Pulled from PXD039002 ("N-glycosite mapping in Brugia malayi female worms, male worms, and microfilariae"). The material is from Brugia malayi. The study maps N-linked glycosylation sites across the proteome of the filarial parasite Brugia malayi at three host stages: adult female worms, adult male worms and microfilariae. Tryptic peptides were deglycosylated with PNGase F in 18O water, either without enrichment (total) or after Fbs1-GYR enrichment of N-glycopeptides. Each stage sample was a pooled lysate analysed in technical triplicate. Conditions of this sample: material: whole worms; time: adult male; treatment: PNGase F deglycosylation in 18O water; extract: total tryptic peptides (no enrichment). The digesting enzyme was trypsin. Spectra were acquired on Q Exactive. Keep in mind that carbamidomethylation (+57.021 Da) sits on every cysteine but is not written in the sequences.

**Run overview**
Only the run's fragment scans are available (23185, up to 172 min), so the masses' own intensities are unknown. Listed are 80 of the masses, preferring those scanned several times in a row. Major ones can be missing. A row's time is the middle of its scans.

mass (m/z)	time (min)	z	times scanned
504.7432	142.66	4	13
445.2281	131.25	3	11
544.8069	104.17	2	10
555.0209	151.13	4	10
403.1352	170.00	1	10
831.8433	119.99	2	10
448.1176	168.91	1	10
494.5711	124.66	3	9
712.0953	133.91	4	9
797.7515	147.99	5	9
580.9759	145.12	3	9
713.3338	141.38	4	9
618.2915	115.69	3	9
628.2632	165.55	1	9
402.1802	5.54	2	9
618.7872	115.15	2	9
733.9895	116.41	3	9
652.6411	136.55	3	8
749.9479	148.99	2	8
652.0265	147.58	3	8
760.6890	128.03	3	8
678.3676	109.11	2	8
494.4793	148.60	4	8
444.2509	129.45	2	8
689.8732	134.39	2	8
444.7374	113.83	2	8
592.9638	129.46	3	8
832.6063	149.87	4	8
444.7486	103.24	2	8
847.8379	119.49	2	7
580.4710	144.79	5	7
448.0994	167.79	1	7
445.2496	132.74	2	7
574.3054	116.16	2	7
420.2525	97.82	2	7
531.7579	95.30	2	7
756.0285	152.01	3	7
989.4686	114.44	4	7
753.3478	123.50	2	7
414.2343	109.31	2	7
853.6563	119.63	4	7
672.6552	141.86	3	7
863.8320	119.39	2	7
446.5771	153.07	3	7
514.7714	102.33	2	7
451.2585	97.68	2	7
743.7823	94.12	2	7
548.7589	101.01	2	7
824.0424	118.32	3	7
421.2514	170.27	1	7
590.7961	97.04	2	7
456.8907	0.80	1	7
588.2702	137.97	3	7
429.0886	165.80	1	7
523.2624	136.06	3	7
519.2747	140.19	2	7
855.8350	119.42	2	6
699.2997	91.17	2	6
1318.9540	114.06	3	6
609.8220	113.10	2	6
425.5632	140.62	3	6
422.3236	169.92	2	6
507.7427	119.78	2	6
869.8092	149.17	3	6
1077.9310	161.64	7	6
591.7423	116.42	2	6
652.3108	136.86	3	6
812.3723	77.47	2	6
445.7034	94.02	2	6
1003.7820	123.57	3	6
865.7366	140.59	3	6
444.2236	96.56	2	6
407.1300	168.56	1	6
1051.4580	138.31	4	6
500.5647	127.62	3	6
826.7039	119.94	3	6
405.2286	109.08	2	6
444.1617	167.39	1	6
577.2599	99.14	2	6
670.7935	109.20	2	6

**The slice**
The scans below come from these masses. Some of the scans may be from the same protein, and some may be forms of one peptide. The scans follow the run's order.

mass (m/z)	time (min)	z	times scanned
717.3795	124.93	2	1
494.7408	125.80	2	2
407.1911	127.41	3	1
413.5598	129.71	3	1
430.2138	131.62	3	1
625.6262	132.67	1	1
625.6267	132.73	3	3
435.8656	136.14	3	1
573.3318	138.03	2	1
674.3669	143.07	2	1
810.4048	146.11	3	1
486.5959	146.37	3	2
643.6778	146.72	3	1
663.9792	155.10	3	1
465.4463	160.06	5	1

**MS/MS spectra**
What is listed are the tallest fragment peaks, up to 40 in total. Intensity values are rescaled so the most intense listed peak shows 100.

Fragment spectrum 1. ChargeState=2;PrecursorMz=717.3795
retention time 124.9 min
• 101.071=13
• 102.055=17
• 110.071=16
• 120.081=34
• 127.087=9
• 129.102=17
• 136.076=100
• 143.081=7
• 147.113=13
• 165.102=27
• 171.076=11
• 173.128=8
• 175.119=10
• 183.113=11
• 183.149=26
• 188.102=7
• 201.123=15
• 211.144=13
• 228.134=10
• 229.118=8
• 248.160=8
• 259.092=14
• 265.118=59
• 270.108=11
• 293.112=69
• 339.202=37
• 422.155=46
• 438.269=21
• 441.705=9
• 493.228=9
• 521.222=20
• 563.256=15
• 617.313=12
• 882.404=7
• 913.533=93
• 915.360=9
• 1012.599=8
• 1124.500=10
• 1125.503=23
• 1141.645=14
Top hit: YEEVPIQVVETK
ID confidence: 90%
Source protein: Bm6990 (Bm6990, A0A1U7F3R9)
Ion assignments: imm Y (136.076) | y(8) (913.533) | b(2) (293.112) | a(2) (265.118) | b(3) (422.155) | PIQ internal (339.202) | PI-CO internal (183.149) | VPIQ internal (438.269) | b(4) (521.222) | imm E (102.055) | y(1)-H2O (129.102) | EV-CO internal (201.123) | y(10) (1141.645) | EE internal (259.092) | y(1) (147.113) | PI internal (211.144) | imm Q (101.071) | QV internal (228.134) | a(4) (493.228) | y(2) (248.160) | y(9) (1012.599) | EV internal (229.118)

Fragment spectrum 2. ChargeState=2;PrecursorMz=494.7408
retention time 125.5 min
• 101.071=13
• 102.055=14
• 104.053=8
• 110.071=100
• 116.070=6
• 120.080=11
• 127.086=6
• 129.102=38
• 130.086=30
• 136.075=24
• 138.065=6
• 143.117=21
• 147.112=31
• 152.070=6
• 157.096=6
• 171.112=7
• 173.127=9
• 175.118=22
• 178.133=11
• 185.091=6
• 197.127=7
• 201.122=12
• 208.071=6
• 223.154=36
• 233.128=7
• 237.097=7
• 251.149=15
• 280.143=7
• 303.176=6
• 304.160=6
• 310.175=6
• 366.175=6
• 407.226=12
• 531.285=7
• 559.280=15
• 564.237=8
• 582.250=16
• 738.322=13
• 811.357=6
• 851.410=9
Top hit: HIDESPYK
ID confidence: 99%
Source protein: Bm6990 (Bm6990, A0A1U7F3R9)
Ion assignments: imm H (110.071) | y(1)-H2O (129.102) | a(2) (223.154) | y(1) (147.112) | y(1)-NH3 (130.086) | imm Y (136.075) | b(5) (582.250) | b(2) (251.149) | imm E (102.055) | y(6) (738.322) | y(3) (407.226) | y(7) (851.410) | b(5)-H2O (564.237) | y(2) (310.175) | SP-CO internal (157.096) | b(3) (366.175) | SP internal (185.091)

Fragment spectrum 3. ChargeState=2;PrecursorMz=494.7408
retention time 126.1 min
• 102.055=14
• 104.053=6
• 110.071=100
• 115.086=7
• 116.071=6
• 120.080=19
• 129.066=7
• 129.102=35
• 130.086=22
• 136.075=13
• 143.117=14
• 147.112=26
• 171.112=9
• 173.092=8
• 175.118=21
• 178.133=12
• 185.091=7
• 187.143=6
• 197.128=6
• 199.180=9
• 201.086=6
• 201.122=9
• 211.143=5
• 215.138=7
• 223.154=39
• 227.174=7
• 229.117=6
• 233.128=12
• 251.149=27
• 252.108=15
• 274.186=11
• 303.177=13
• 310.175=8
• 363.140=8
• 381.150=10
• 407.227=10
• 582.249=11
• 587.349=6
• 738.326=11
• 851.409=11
The same precursor as scan 2. Shared peaks include scan 2's b(2), b(5), y(1), y(2), y(3), y(6) and y(7).
Top hit: HIDESPYK
ID confidence: 99%
Source protein: Bm6990 (Bm6990, A0A1U7F3R9)
Ion assignments: imm H (110.071) | a(2) (223.154) | y(1)-H2O (129.102) | b(2) (251.149) | y(1) (147.112) | y(1)-NH3 (130.086) | imm E (102.055) | imm Y (136.075) | y(7) (851.409) | b(5) (582.249) | y(6) (738.326) | y(3) (407.227) | ID-CO internal (201.122) | y(2) (310.175) | SP internal (185.091) | ID internal (229.117)

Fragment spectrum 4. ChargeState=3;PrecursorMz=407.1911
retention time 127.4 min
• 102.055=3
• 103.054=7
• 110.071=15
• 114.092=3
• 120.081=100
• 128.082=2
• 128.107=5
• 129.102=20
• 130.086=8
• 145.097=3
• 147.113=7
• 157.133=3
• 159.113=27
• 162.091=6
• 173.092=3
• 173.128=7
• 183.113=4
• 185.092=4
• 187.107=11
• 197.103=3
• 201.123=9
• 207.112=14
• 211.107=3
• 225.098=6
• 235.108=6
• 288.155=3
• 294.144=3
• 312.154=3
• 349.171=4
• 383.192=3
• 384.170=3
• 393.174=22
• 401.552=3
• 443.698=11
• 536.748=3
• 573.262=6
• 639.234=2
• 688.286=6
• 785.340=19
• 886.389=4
Top hit: FSVTPDSHSDK
ID confidence: 99%
Source protein: Bm6990 (Bm6990, A0A1U7F3R9)
Ion assignments: imm F (120.081) | SV-CO internal (159.113) | y(7)++ (393.174) | y(1)-H2O (129.102) | y(7) (785.340) | imm H (110.071) | a(2) (207.112) | y(8)++ (443.698) | SV internal (187.107) | VT internal (201.123) | y(1)-NH3 (130.086) | y(1) (147.113) | VT-CO internal (173.128) | SH internal (225.098) | y(6) (688.286) | b(2) (235.108) | y(5) (573.262) | y(8) (886.389) | y(3) (349.171) | VT-H2O internal (183.113) | SVT internal (288.155) | y(10)++ (536.748) | SH-CO internal (197.103) | y(7)-H2O++ (384.170) | PDSHSD internal (639.234)

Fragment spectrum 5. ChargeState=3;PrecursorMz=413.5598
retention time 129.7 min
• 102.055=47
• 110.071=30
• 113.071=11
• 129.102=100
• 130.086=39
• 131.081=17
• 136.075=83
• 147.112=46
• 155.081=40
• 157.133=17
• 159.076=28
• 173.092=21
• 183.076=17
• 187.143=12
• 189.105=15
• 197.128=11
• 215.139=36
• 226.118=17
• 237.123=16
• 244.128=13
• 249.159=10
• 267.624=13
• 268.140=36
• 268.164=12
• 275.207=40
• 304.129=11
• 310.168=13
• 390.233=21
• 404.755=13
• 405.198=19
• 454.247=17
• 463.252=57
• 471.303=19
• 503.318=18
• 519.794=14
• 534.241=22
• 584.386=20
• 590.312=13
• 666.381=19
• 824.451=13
Top hit: EAITGTYIDKK
ID confidence: 99%
Source protein: Small ribosomal subunit protein uS17 (bma-rps-11, A0A0J9XUF9)
Ion assignments: y(1)-H2O (129.102) | imm Y (136.075) | y(8)++ (463.252) | a(1) (102.055) | y(1) (147.112) | y(2) (275.207) | y(1)-NH3 (130.086) | IT internal (215.139) | TG internal (159.076) | a(2) (173.092) | y(3) (390.233) | y(5) (666.381) | y(4) (503.318) | y(8)-H2O++ (454.247) | TG-CO internal (131.081) | b(2)-H2O (183.076) | y(9)++ (519.794) | y(7) (824.451) | DK internal (244.128) | IT-CO internal (187.143) | IT-H2O internal (197.128)

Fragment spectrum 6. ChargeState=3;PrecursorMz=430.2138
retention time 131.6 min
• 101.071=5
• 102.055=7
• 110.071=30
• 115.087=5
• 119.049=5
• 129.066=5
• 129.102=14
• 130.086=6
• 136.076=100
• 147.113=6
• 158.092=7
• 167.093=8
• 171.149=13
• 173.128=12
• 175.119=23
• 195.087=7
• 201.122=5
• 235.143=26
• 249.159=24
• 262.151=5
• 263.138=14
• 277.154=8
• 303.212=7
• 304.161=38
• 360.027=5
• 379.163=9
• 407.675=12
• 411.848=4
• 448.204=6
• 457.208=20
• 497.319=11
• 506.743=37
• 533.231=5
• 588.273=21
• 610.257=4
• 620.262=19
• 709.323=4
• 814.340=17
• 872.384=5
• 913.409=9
Top hit: IYVVGHSNDER
ID confidence: 99%
Source protein: Cuticlin 1, putative (Bma-cutl-14, A0A4E9FQA4)
Ion assignments: imm Y (136.076) | y(2) (304.161) | y(9)++ (506.743) | imm H (110.071) | YV-CO internal (235.143) | a(2) (249.159) | y(1) (175.119) | y(10)++ (588.273) | y(8)++ (457.208) | y(5) (620.262) | y(7) (814.340) | YV internal (263.138) | y(7)++ (407.675) | y(6)++ (379.163) | y(8) (913.409) | b(2) (277.154) | GH-CO internal (167.093) | GH internal (195.087) | imm E (102.055) | y(1)-NH3 (158.092) | y(8)-H2O++ (448.204) | y(4) (533.231)

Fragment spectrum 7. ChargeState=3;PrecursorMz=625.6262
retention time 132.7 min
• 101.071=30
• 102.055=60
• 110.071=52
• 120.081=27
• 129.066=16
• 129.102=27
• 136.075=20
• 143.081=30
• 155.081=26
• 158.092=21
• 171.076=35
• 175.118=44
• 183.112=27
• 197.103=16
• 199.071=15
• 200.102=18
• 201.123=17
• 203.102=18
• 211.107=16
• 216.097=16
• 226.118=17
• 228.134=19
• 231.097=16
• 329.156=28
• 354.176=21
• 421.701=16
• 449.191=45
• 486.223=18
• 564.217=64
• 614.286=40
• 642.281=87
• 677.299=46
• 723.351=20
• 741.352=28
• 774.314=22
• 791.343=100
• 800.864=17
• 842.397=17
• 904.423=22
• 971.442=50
Top hit: GRDPSEVTELNLDNCR
ID confidence: 99%
Source protein: Bm5853 (Bm5853, A0A1I9GDI3)
Ion assignments: y(6) (791.343) | b(6) (642.281) | y(4) (564.217) | imm E (102.055) | b(9) (971.442) | y(5) (677.299) | y(3) (449.191) | y(1) (175.118) | a(6) (614.286) | b(7) (741.352) | b(3) (329.156) | VT-H2O internal (183.112) | y(6)-NH3 (774.314) | y(7) (904.423) | y(1)-NH3 (158.092) | LN internal (228.134) | b(9)++ (486.223) | TE-CO internal (203.102) | VT internal (201.123) | b(8) (842.397) | b(8)++ (421.701) | TE internal (231.097) | b(2)-NH3 (197.103)

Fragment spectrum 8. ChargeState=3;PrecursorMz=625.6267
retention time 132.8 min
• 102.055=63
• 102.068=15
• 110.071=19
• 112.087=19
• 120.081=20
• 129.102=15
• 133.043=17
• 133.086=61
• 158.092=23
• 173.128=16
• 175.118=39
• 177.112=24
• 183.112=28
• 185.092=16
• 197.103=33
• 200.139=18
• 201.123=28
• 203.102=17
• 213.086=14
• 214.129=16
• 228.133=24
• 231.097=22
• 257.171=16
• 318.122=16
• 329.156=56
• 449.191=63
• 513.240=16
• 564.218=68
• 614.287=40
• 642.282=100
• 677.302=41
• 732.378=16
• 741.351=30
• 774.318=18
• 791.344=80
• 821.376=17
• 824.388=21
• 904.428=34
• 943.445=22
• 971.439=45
Same precursor as scan 7 and at about the same time. The peaks in common include that scan's b(7), b(9), y(1), y(3), y(4), y(5), y(6) and y(7).
Top hit: GRDPSEVTELNLDNCR
ID confidence: 99%
Source protein: Bm5853 (Bm5853, A0A1I9GDI3)
Ion assignments: b(6) (642.282) | y(6) (791.344) | y(4) (564.218) | y(3) (449.191) | imm E (102.055) | b(3) (329.156) | b(9) (971.439) | y(5) (677.302) | a(6) (614.287) | y(1) (175.118) | y(7) (904.428) | b(2)-NH3 (197.103) | b(7) (741.351) | VT internal (201.123) | VT-H2O internal (183.112) | LN internal (228.133) | y(1)-NH3 (158.092) | TE internal (231.097) | a(9) (943.445) | b(8)-H2O (824.388) | imm R-NH3 (112.087) | y(6)-NH3 (774.318) | LN-CO internal (200.139) | TE-CO internal (203.102) | imm C(cam) (133.043) | b(5) (513.240) | y(2)-NH3 (318.122) | b(2) (214.129) | PS internal (185.092) | VT-CO internal (173.128) | DP internal (213.086)

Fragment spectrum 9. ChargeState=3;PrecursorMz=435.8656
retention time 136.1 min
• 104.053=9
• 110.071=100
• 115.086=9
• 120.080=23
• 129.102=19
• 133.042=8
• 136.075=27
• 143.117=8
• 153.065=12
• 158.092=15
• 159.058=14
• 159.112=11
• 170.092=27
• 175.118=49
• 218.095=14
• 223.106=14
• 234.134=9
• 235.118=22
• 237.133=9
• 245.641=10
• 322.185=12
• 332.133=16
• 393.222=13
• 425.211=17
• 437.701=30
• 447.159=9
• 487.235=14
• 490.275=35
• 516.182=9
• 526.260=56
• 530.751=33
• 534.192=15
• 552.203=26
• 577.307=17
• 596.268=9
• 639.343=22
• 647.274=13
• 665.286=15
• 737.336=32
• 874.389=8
Top hit: NMSVHCSPAFR
ID confidence: 99%
Source protein: Small ribosomal subunit protein uS17 (bma-rps-11, A0A0J9XUF9)
Ion assignments: imm H (110.071) | y(1) (175.118) | y(4) (490.275) | y(9)++ (530.751) | y(6) (737.336) | y(7)++ (437.701) | imm F (120.080) | y(5) (577.307) | y(1)-NH3 (158.092) | y(8)++ (487.235) | a(2) (218.095) | y(3) (393.222) | y(2) (322.185) | y(4)++ (245.641) | VH internal (237.133) | imm M (104.053) | y(10)++ (596.268) | y(7) (874.389) | imm C(cam) (133.042)

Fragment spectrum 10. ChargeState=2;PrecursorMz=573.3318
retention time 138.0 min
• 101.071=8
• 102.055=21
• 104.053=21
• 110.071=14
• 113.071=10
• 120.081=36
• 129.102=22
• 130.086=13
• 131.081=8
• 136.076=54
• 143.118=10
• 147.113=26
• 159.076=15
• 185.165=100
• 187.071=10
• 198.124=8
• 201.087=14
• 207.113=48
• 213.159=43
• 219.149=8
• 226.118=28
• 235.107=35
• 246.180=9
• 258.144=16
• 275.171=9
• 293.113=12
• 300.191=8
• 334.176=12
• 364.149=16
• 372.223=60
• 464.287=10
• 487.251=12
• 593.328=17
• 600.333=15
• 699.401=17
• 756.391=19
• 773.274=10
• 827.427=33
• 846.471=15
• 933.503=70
Top hit: LVSFVIDPQK
ID confidence: 99%
Source protein: Bm6990 (Bm6990, A0A1U7F3R9)
Ion assignments: a(2) (185.165) | y(8) (933.503) | y(3) (372.223) | SF-CO internal (207.113) | b(2) (213.159) | imm F (120.081) | SF internal (235.107) | PQ internal (226.118) | y(1) (147.113) | y(1)-H2O (129.102) | y(6) (699.401) | y(2)-NH3 (258.144) | y(5) (600.333) | y(7) (846.471) | y(1)-NH3 (130.086) | VSF internal (334.176) | y(4) (487.251) | y(2) (275.171) | b(3) (300.191) | PQ-CO internal (198.124) | imm Q (101.071)
Apparently also in the isolation window: GTEDAEGMVAYEAFVK [z=3] - b(2) (159.076) | y(2) (246.180) | y(4) (464.287) | y(5) (593.328) | y(6) (756.391) | y(7) (827.427)

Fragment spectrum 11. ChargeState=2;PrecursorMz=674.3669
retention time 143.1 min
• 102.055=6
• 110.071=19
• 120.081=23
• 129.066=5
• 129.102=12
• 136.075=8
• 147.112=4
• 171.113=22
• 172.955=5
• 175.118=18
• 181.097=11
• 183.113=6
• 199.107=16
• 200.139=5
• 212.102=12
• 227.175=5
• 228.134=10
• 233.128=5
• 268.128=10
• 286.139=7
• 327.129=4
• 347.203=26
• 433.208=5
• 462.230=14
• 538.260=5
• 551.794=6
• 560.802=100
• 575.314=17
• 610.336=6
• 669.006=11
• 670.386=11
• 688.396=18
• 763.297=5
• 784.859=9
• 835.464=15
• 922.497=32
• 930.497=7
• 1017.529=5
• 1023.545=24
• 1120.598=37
Top hit: AGVPTSFLIDATR
ID confidence: 99%
Source protein: Bm6990 (Bm6990, A0A1U7F3R9)
Ion assignments: y(10)++ (560.802) | y(10) (1120.598) | y(8) (922.497) | y(3) (347.203) | y(9) (1023.545) | imm F (120.081) | PT-CO internal (171.113) | y(1) (175.118) | y(6) (688.396) | y(5) (575.314) | PT internal (199.107) | y(7) (835.464) | y(4) (462.230) | y(6)-H2O (670.386) | PT-H2O internal (181.097) | PTS-H2O internal (268.128) | b(3) (228.134) | PTS internal (286.139) | y(11)++ (610.336) | y(10)-H2O++ (551.794) | PTSF internal (433.208) | b(2) (129.066) | LI internal (227.175) | a(3) (200.139)

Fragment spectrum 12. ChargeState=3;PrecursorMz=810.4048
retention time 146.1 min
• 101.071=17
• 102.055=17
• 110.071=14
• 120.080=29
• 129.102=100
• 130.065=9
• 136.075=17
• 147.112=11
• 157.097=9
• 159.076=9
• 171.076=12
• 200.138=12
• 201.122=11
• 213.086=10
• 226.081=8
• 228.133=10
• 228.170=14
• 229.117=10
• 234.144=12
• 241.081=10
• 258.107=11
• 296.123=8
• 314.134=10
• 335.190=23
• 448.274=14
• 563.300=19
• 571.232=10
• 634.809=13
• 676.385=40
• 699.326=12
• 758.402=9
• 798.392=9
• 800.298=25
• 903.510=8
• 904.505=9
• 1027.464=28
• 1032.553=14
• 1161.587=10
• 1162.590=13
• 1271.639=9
Top hit: KVPSEGAENDLQEENILDLTSK
ID confidence: 99%
Source protein: Anion exchange protein (Bm9545, A0A0I9N7P2)
Ion assignments: y(1)-H2O (129.102) | y(6) (676.385) | b(10) (1027.464) | y(3) (335.190) | y(5) (563.300) | imm E (102.055) | imm Q (101.071) | y(4) (448.274) | b(2) (228.170) | y(9) (1032.553) | y(10) 13C (1162.590) | b(12)++ (634.809) | b(13)++ (699.326) | y(2) (234.144) | y(1) (147.112) | EGA internal (258.107) | PSE internal (314.134) | y(10) (1161.587) | PSEGAE internal (571.232) | y(8) 13C (904.505) | b(8) (798.392) | y(11)-H2O (1271.639) | PSE-H2O internal (296.123) | y(8) (903.510)

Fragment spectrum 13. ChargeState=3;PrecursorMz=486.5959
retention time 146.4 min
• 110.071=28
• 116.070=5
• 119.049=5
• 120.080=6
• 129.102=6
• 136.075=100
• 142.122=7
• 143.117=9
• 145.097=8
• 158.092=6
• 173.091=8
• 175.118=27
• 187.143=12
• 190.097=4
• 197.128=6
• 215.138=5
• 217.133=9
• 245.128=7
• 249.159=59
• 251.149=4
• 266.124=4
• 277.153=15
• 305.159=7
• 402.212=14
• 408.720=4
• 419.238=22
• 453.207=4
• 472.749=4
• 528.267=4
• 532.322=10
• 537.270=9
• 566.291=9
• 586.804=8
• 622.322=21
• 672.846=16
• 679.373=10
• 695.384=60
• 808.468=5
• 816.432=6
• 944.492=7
Top hit: ITAVEGAHLLYDR
ID confidence: 99%
Source protein: Bm6990 (Bm6990, A0A1U7F3R9)
Ion assignments: imm Y (136.075) | imm H (110.071) | y(1) (175.118) | y(11)++ (622.322) | y(12)++ (672.846) | a(2) (187.143) | y(5) (679.373) | y(4) (566.291) | y(9)++ (537.270) | TA-CO internal (145.097) | TA internal (173.091) | y(10)++ (586.804) | y(8) (944.492) | y(1)-NH3 (158.092) | y(6) (816.432) | b(2)-H2O (197.128) | b(2) (215.138) | GAH internal (266.124) | y(6)++ (408.720) | y(9)-H2O++ (528.267) | y(3) (453.207) | HL internal (251.149) | y(8)++ (472.749)
Apparently also in the isolation window: YIYIPFR [z=2] - b(2) (277.153) | y(3) (419.238) | y(4) (532.322) | y(5) (695.384) | y(6) (808.468)

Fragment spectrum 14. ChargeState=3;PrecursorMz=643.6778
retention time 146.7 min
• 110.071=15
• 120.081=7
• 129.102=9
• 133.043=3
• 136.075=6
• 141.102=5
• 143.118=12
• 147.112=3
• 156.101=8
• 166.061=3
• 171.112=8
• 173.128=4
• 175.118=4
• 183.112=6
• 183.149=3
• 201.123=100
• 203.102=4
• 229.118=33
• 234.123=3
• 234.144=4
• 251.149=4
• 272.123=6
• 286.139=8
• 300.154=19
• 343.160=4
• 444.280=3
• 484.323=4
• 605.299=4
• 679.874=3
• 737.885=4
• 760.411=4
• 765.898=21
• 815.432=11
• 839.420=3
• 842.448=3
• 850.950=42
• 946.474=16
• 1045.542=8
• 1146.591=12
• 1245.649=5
Top hit: DIAVGDIVTVGECRPLSK
ID confidence: 99%
Source protein: Small ribosomal subunit protein uS17 (bma-rps-11, A0A0J9XUF9)
Ion assignments: a(2) (201.123) | y(16)++ (850.950) | b(2) (229.118) | y(14)++ (765.898) | b(3) (300.154) | y(8) (946.474) | y(10) (1146.591) | AV-CO internal (143.118) | y(15)++ (815.432) | y(1)-H2O (129.102) | y(9) (1045.542) | GDI internal (286.139) | AV internal (171.112) | VGD internal (272.123) | y(11) (1245.649) | y(6) (760.411) | y(2) (234.144) | AVGD internal (343.160) | y(12)++ (679.874) | y(1) (147.112) | imm C(cam) (133.043) | y(4) (444.280)

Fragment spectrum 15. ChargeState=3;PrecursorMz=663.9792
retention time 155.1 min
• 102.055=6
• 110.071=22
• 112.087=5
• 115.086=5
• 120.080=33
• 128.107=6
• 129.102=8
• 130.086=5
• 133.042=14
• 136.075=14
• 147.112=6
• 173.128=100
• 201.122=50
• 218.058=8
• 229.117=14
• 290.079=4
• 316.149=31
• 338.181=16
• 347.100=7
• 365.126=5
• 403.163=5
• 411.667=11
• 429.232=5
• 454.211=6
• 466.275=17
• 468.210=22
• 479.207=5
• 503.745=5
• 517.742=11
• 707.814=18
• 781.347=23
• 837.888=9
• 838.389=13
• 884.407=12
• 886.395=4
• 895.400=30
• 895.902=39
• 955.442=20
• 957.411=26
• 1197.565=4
Top hit: SLDLFGCELATSDDYRK
ID confidence: 99%
Source protein: Bm5853 (Bm5853, A0A1I9GDI3)
Ion assignments: a(2) (173.128) | b(2) (201.122) | y(15)++ 13C (895.902) | imm F (120.080) | b(3) (316.149) | y(15)++ (895.400) | y(13)++ (781.347) | y(8) (955.442) | y(12)++ (707.814) | y(3) (466.275) | imm C(cam) (133.042) | LD internal (229.117) | imm Y (136.075) | y(14)++ 13C (838.389) | y(7) (884.407) | y(14)++ (837.888) | y(1)-H2O (129.102) | GC internal (218.058) | GCE internal (347.100) | imm E (102.055) | y(1) (147.112) | y(1)-NH3 (130.086) | imm R-NH3 (112.087) | CEL internal (403.163) | b(4) (429.232) | FGC internal (365.126) | CE internal (290.079) | y(15)-H2O++ (886.395) | y(10) (1197.565)

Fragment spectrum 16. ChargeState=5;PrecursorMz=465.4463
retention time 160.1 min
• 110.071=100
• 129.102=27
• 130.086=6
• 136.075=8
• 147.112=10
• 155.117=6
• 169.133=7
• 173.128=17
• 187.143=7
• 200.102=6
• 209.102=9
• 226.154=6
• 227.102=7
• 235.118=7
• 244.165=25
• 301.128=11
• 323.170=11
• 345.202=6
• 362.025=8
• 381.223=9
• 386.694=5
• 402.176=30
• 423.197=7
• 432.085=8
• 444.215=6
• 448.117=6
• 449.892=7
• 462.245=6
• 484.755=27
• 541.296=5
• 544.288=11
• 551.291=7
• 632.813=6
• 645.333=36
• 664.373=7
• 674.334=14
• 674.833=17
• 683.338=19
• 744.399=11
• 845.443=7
Top hit: KDVAHIKDNADGTITVTYHPK
ID confidence: 99%
Source protein: Bm6990 (Bm6990, A0A1U7F3R9)
Ion assignments: imm H (110.071) | y(5) (645.333) | TYH internal (402.176) | y(1)-H2O (129.102) | y(2) (244.165) | b(13)++ (683.338) | b(13)-H2O++ 13C (674.833) | b(13)-H2O++ (674.334) | y(5)++ (323.170) | YH internal (301.128) | y(6) (744.399) | y(4) (544.288) | y(1) (147.112) | AH internal (209.102) | y(3) (381.223) | imm Y (136.075) | b(5) (551.291) | HP internal (235.118) | y(7) (845.443) | b(6) (664.373) | b(2)-NH3 (227.102) | DVAH internal (423.197) | y(2)-H2O (226.154) | b(12)++ (632.813) | y(1)-NH3 (130.086)

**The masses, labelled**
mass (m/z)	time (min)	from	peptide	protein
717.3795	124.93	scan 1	YEEVPIQVVETK	Bm6990 (A0A1U7F3R9)
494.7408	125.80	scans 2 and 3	HIDESPYK	Bm6990 (A0A1U7F3R9)
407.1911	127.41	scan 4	FSVTPDSHSDK	Bm6990 (A0A1U7F3R9)
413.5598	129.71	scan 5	EAITGTYIDKK	bma-rps-11
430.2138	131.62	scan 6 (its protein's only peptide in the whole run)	IYVVGHSNDER	Bma-cutl-14 (rests on one peptide)
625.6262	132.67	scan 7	GRDPSEVTELNLDNCR	Bm5853 (A0A1I9GDI3)
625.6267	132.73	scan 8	GRDPSEVTELNLDNCR	Bm5853 (A0A1I9GDI3)
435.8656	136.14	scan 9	NMSVHCSPAFR	bma-rps-11
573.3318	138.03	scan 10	LVSFVIDPQK	Bm6990 (A0A1U7F3R9)
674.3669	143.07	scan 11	AGVPTSFLIDATR	Bm6990 (A0A1U7F3R9)
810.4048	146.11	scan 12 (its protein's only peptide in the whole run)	KVPSEGAENDLQEENILDLTSK	Anion exchange protein (A0A0I9N7P2) (rests on one peptide)
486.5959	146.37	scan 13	ITAVEGAHLLYDR	Bm6990 (A0A1U7F3R9)
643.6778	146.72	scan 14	DIAVGDIVTVGECRPLSK	bma-rps-11
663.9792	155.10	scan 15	SLDLFGCELATSDDYRK	Bm5853 (A0A1I9GDI3)
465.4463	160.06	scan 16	KDVAHIKDNADGTITVTYHPK	Bm6990 (A0A1U7F3R9)

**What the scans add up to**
- Scans 1, 2, 3, 4, 10, 11, 13 and 16: 7 peptides of Bm6990 (Bm6990, A0A1U7F3R9). These scans cover residues 347-359, 519-526, 682-693, 754-763, 1035-1047, 1337-1347 and 1359-1379 of its 2187 residues.
- Scans 5, 9 and 14: 3 peptides of Small ribosomal subunit protein uS17 (bma-rps-11, A0A0J9XUF9). These scans cover residues 49-59 and 108-136 of its 158 residues.
- Scans 7, 8 and 15: 2 peptides of Bm5853 (Bm5853, A0A1I9GDI3). These scans cover residues 42-57 and 143-159 of its 279 residues.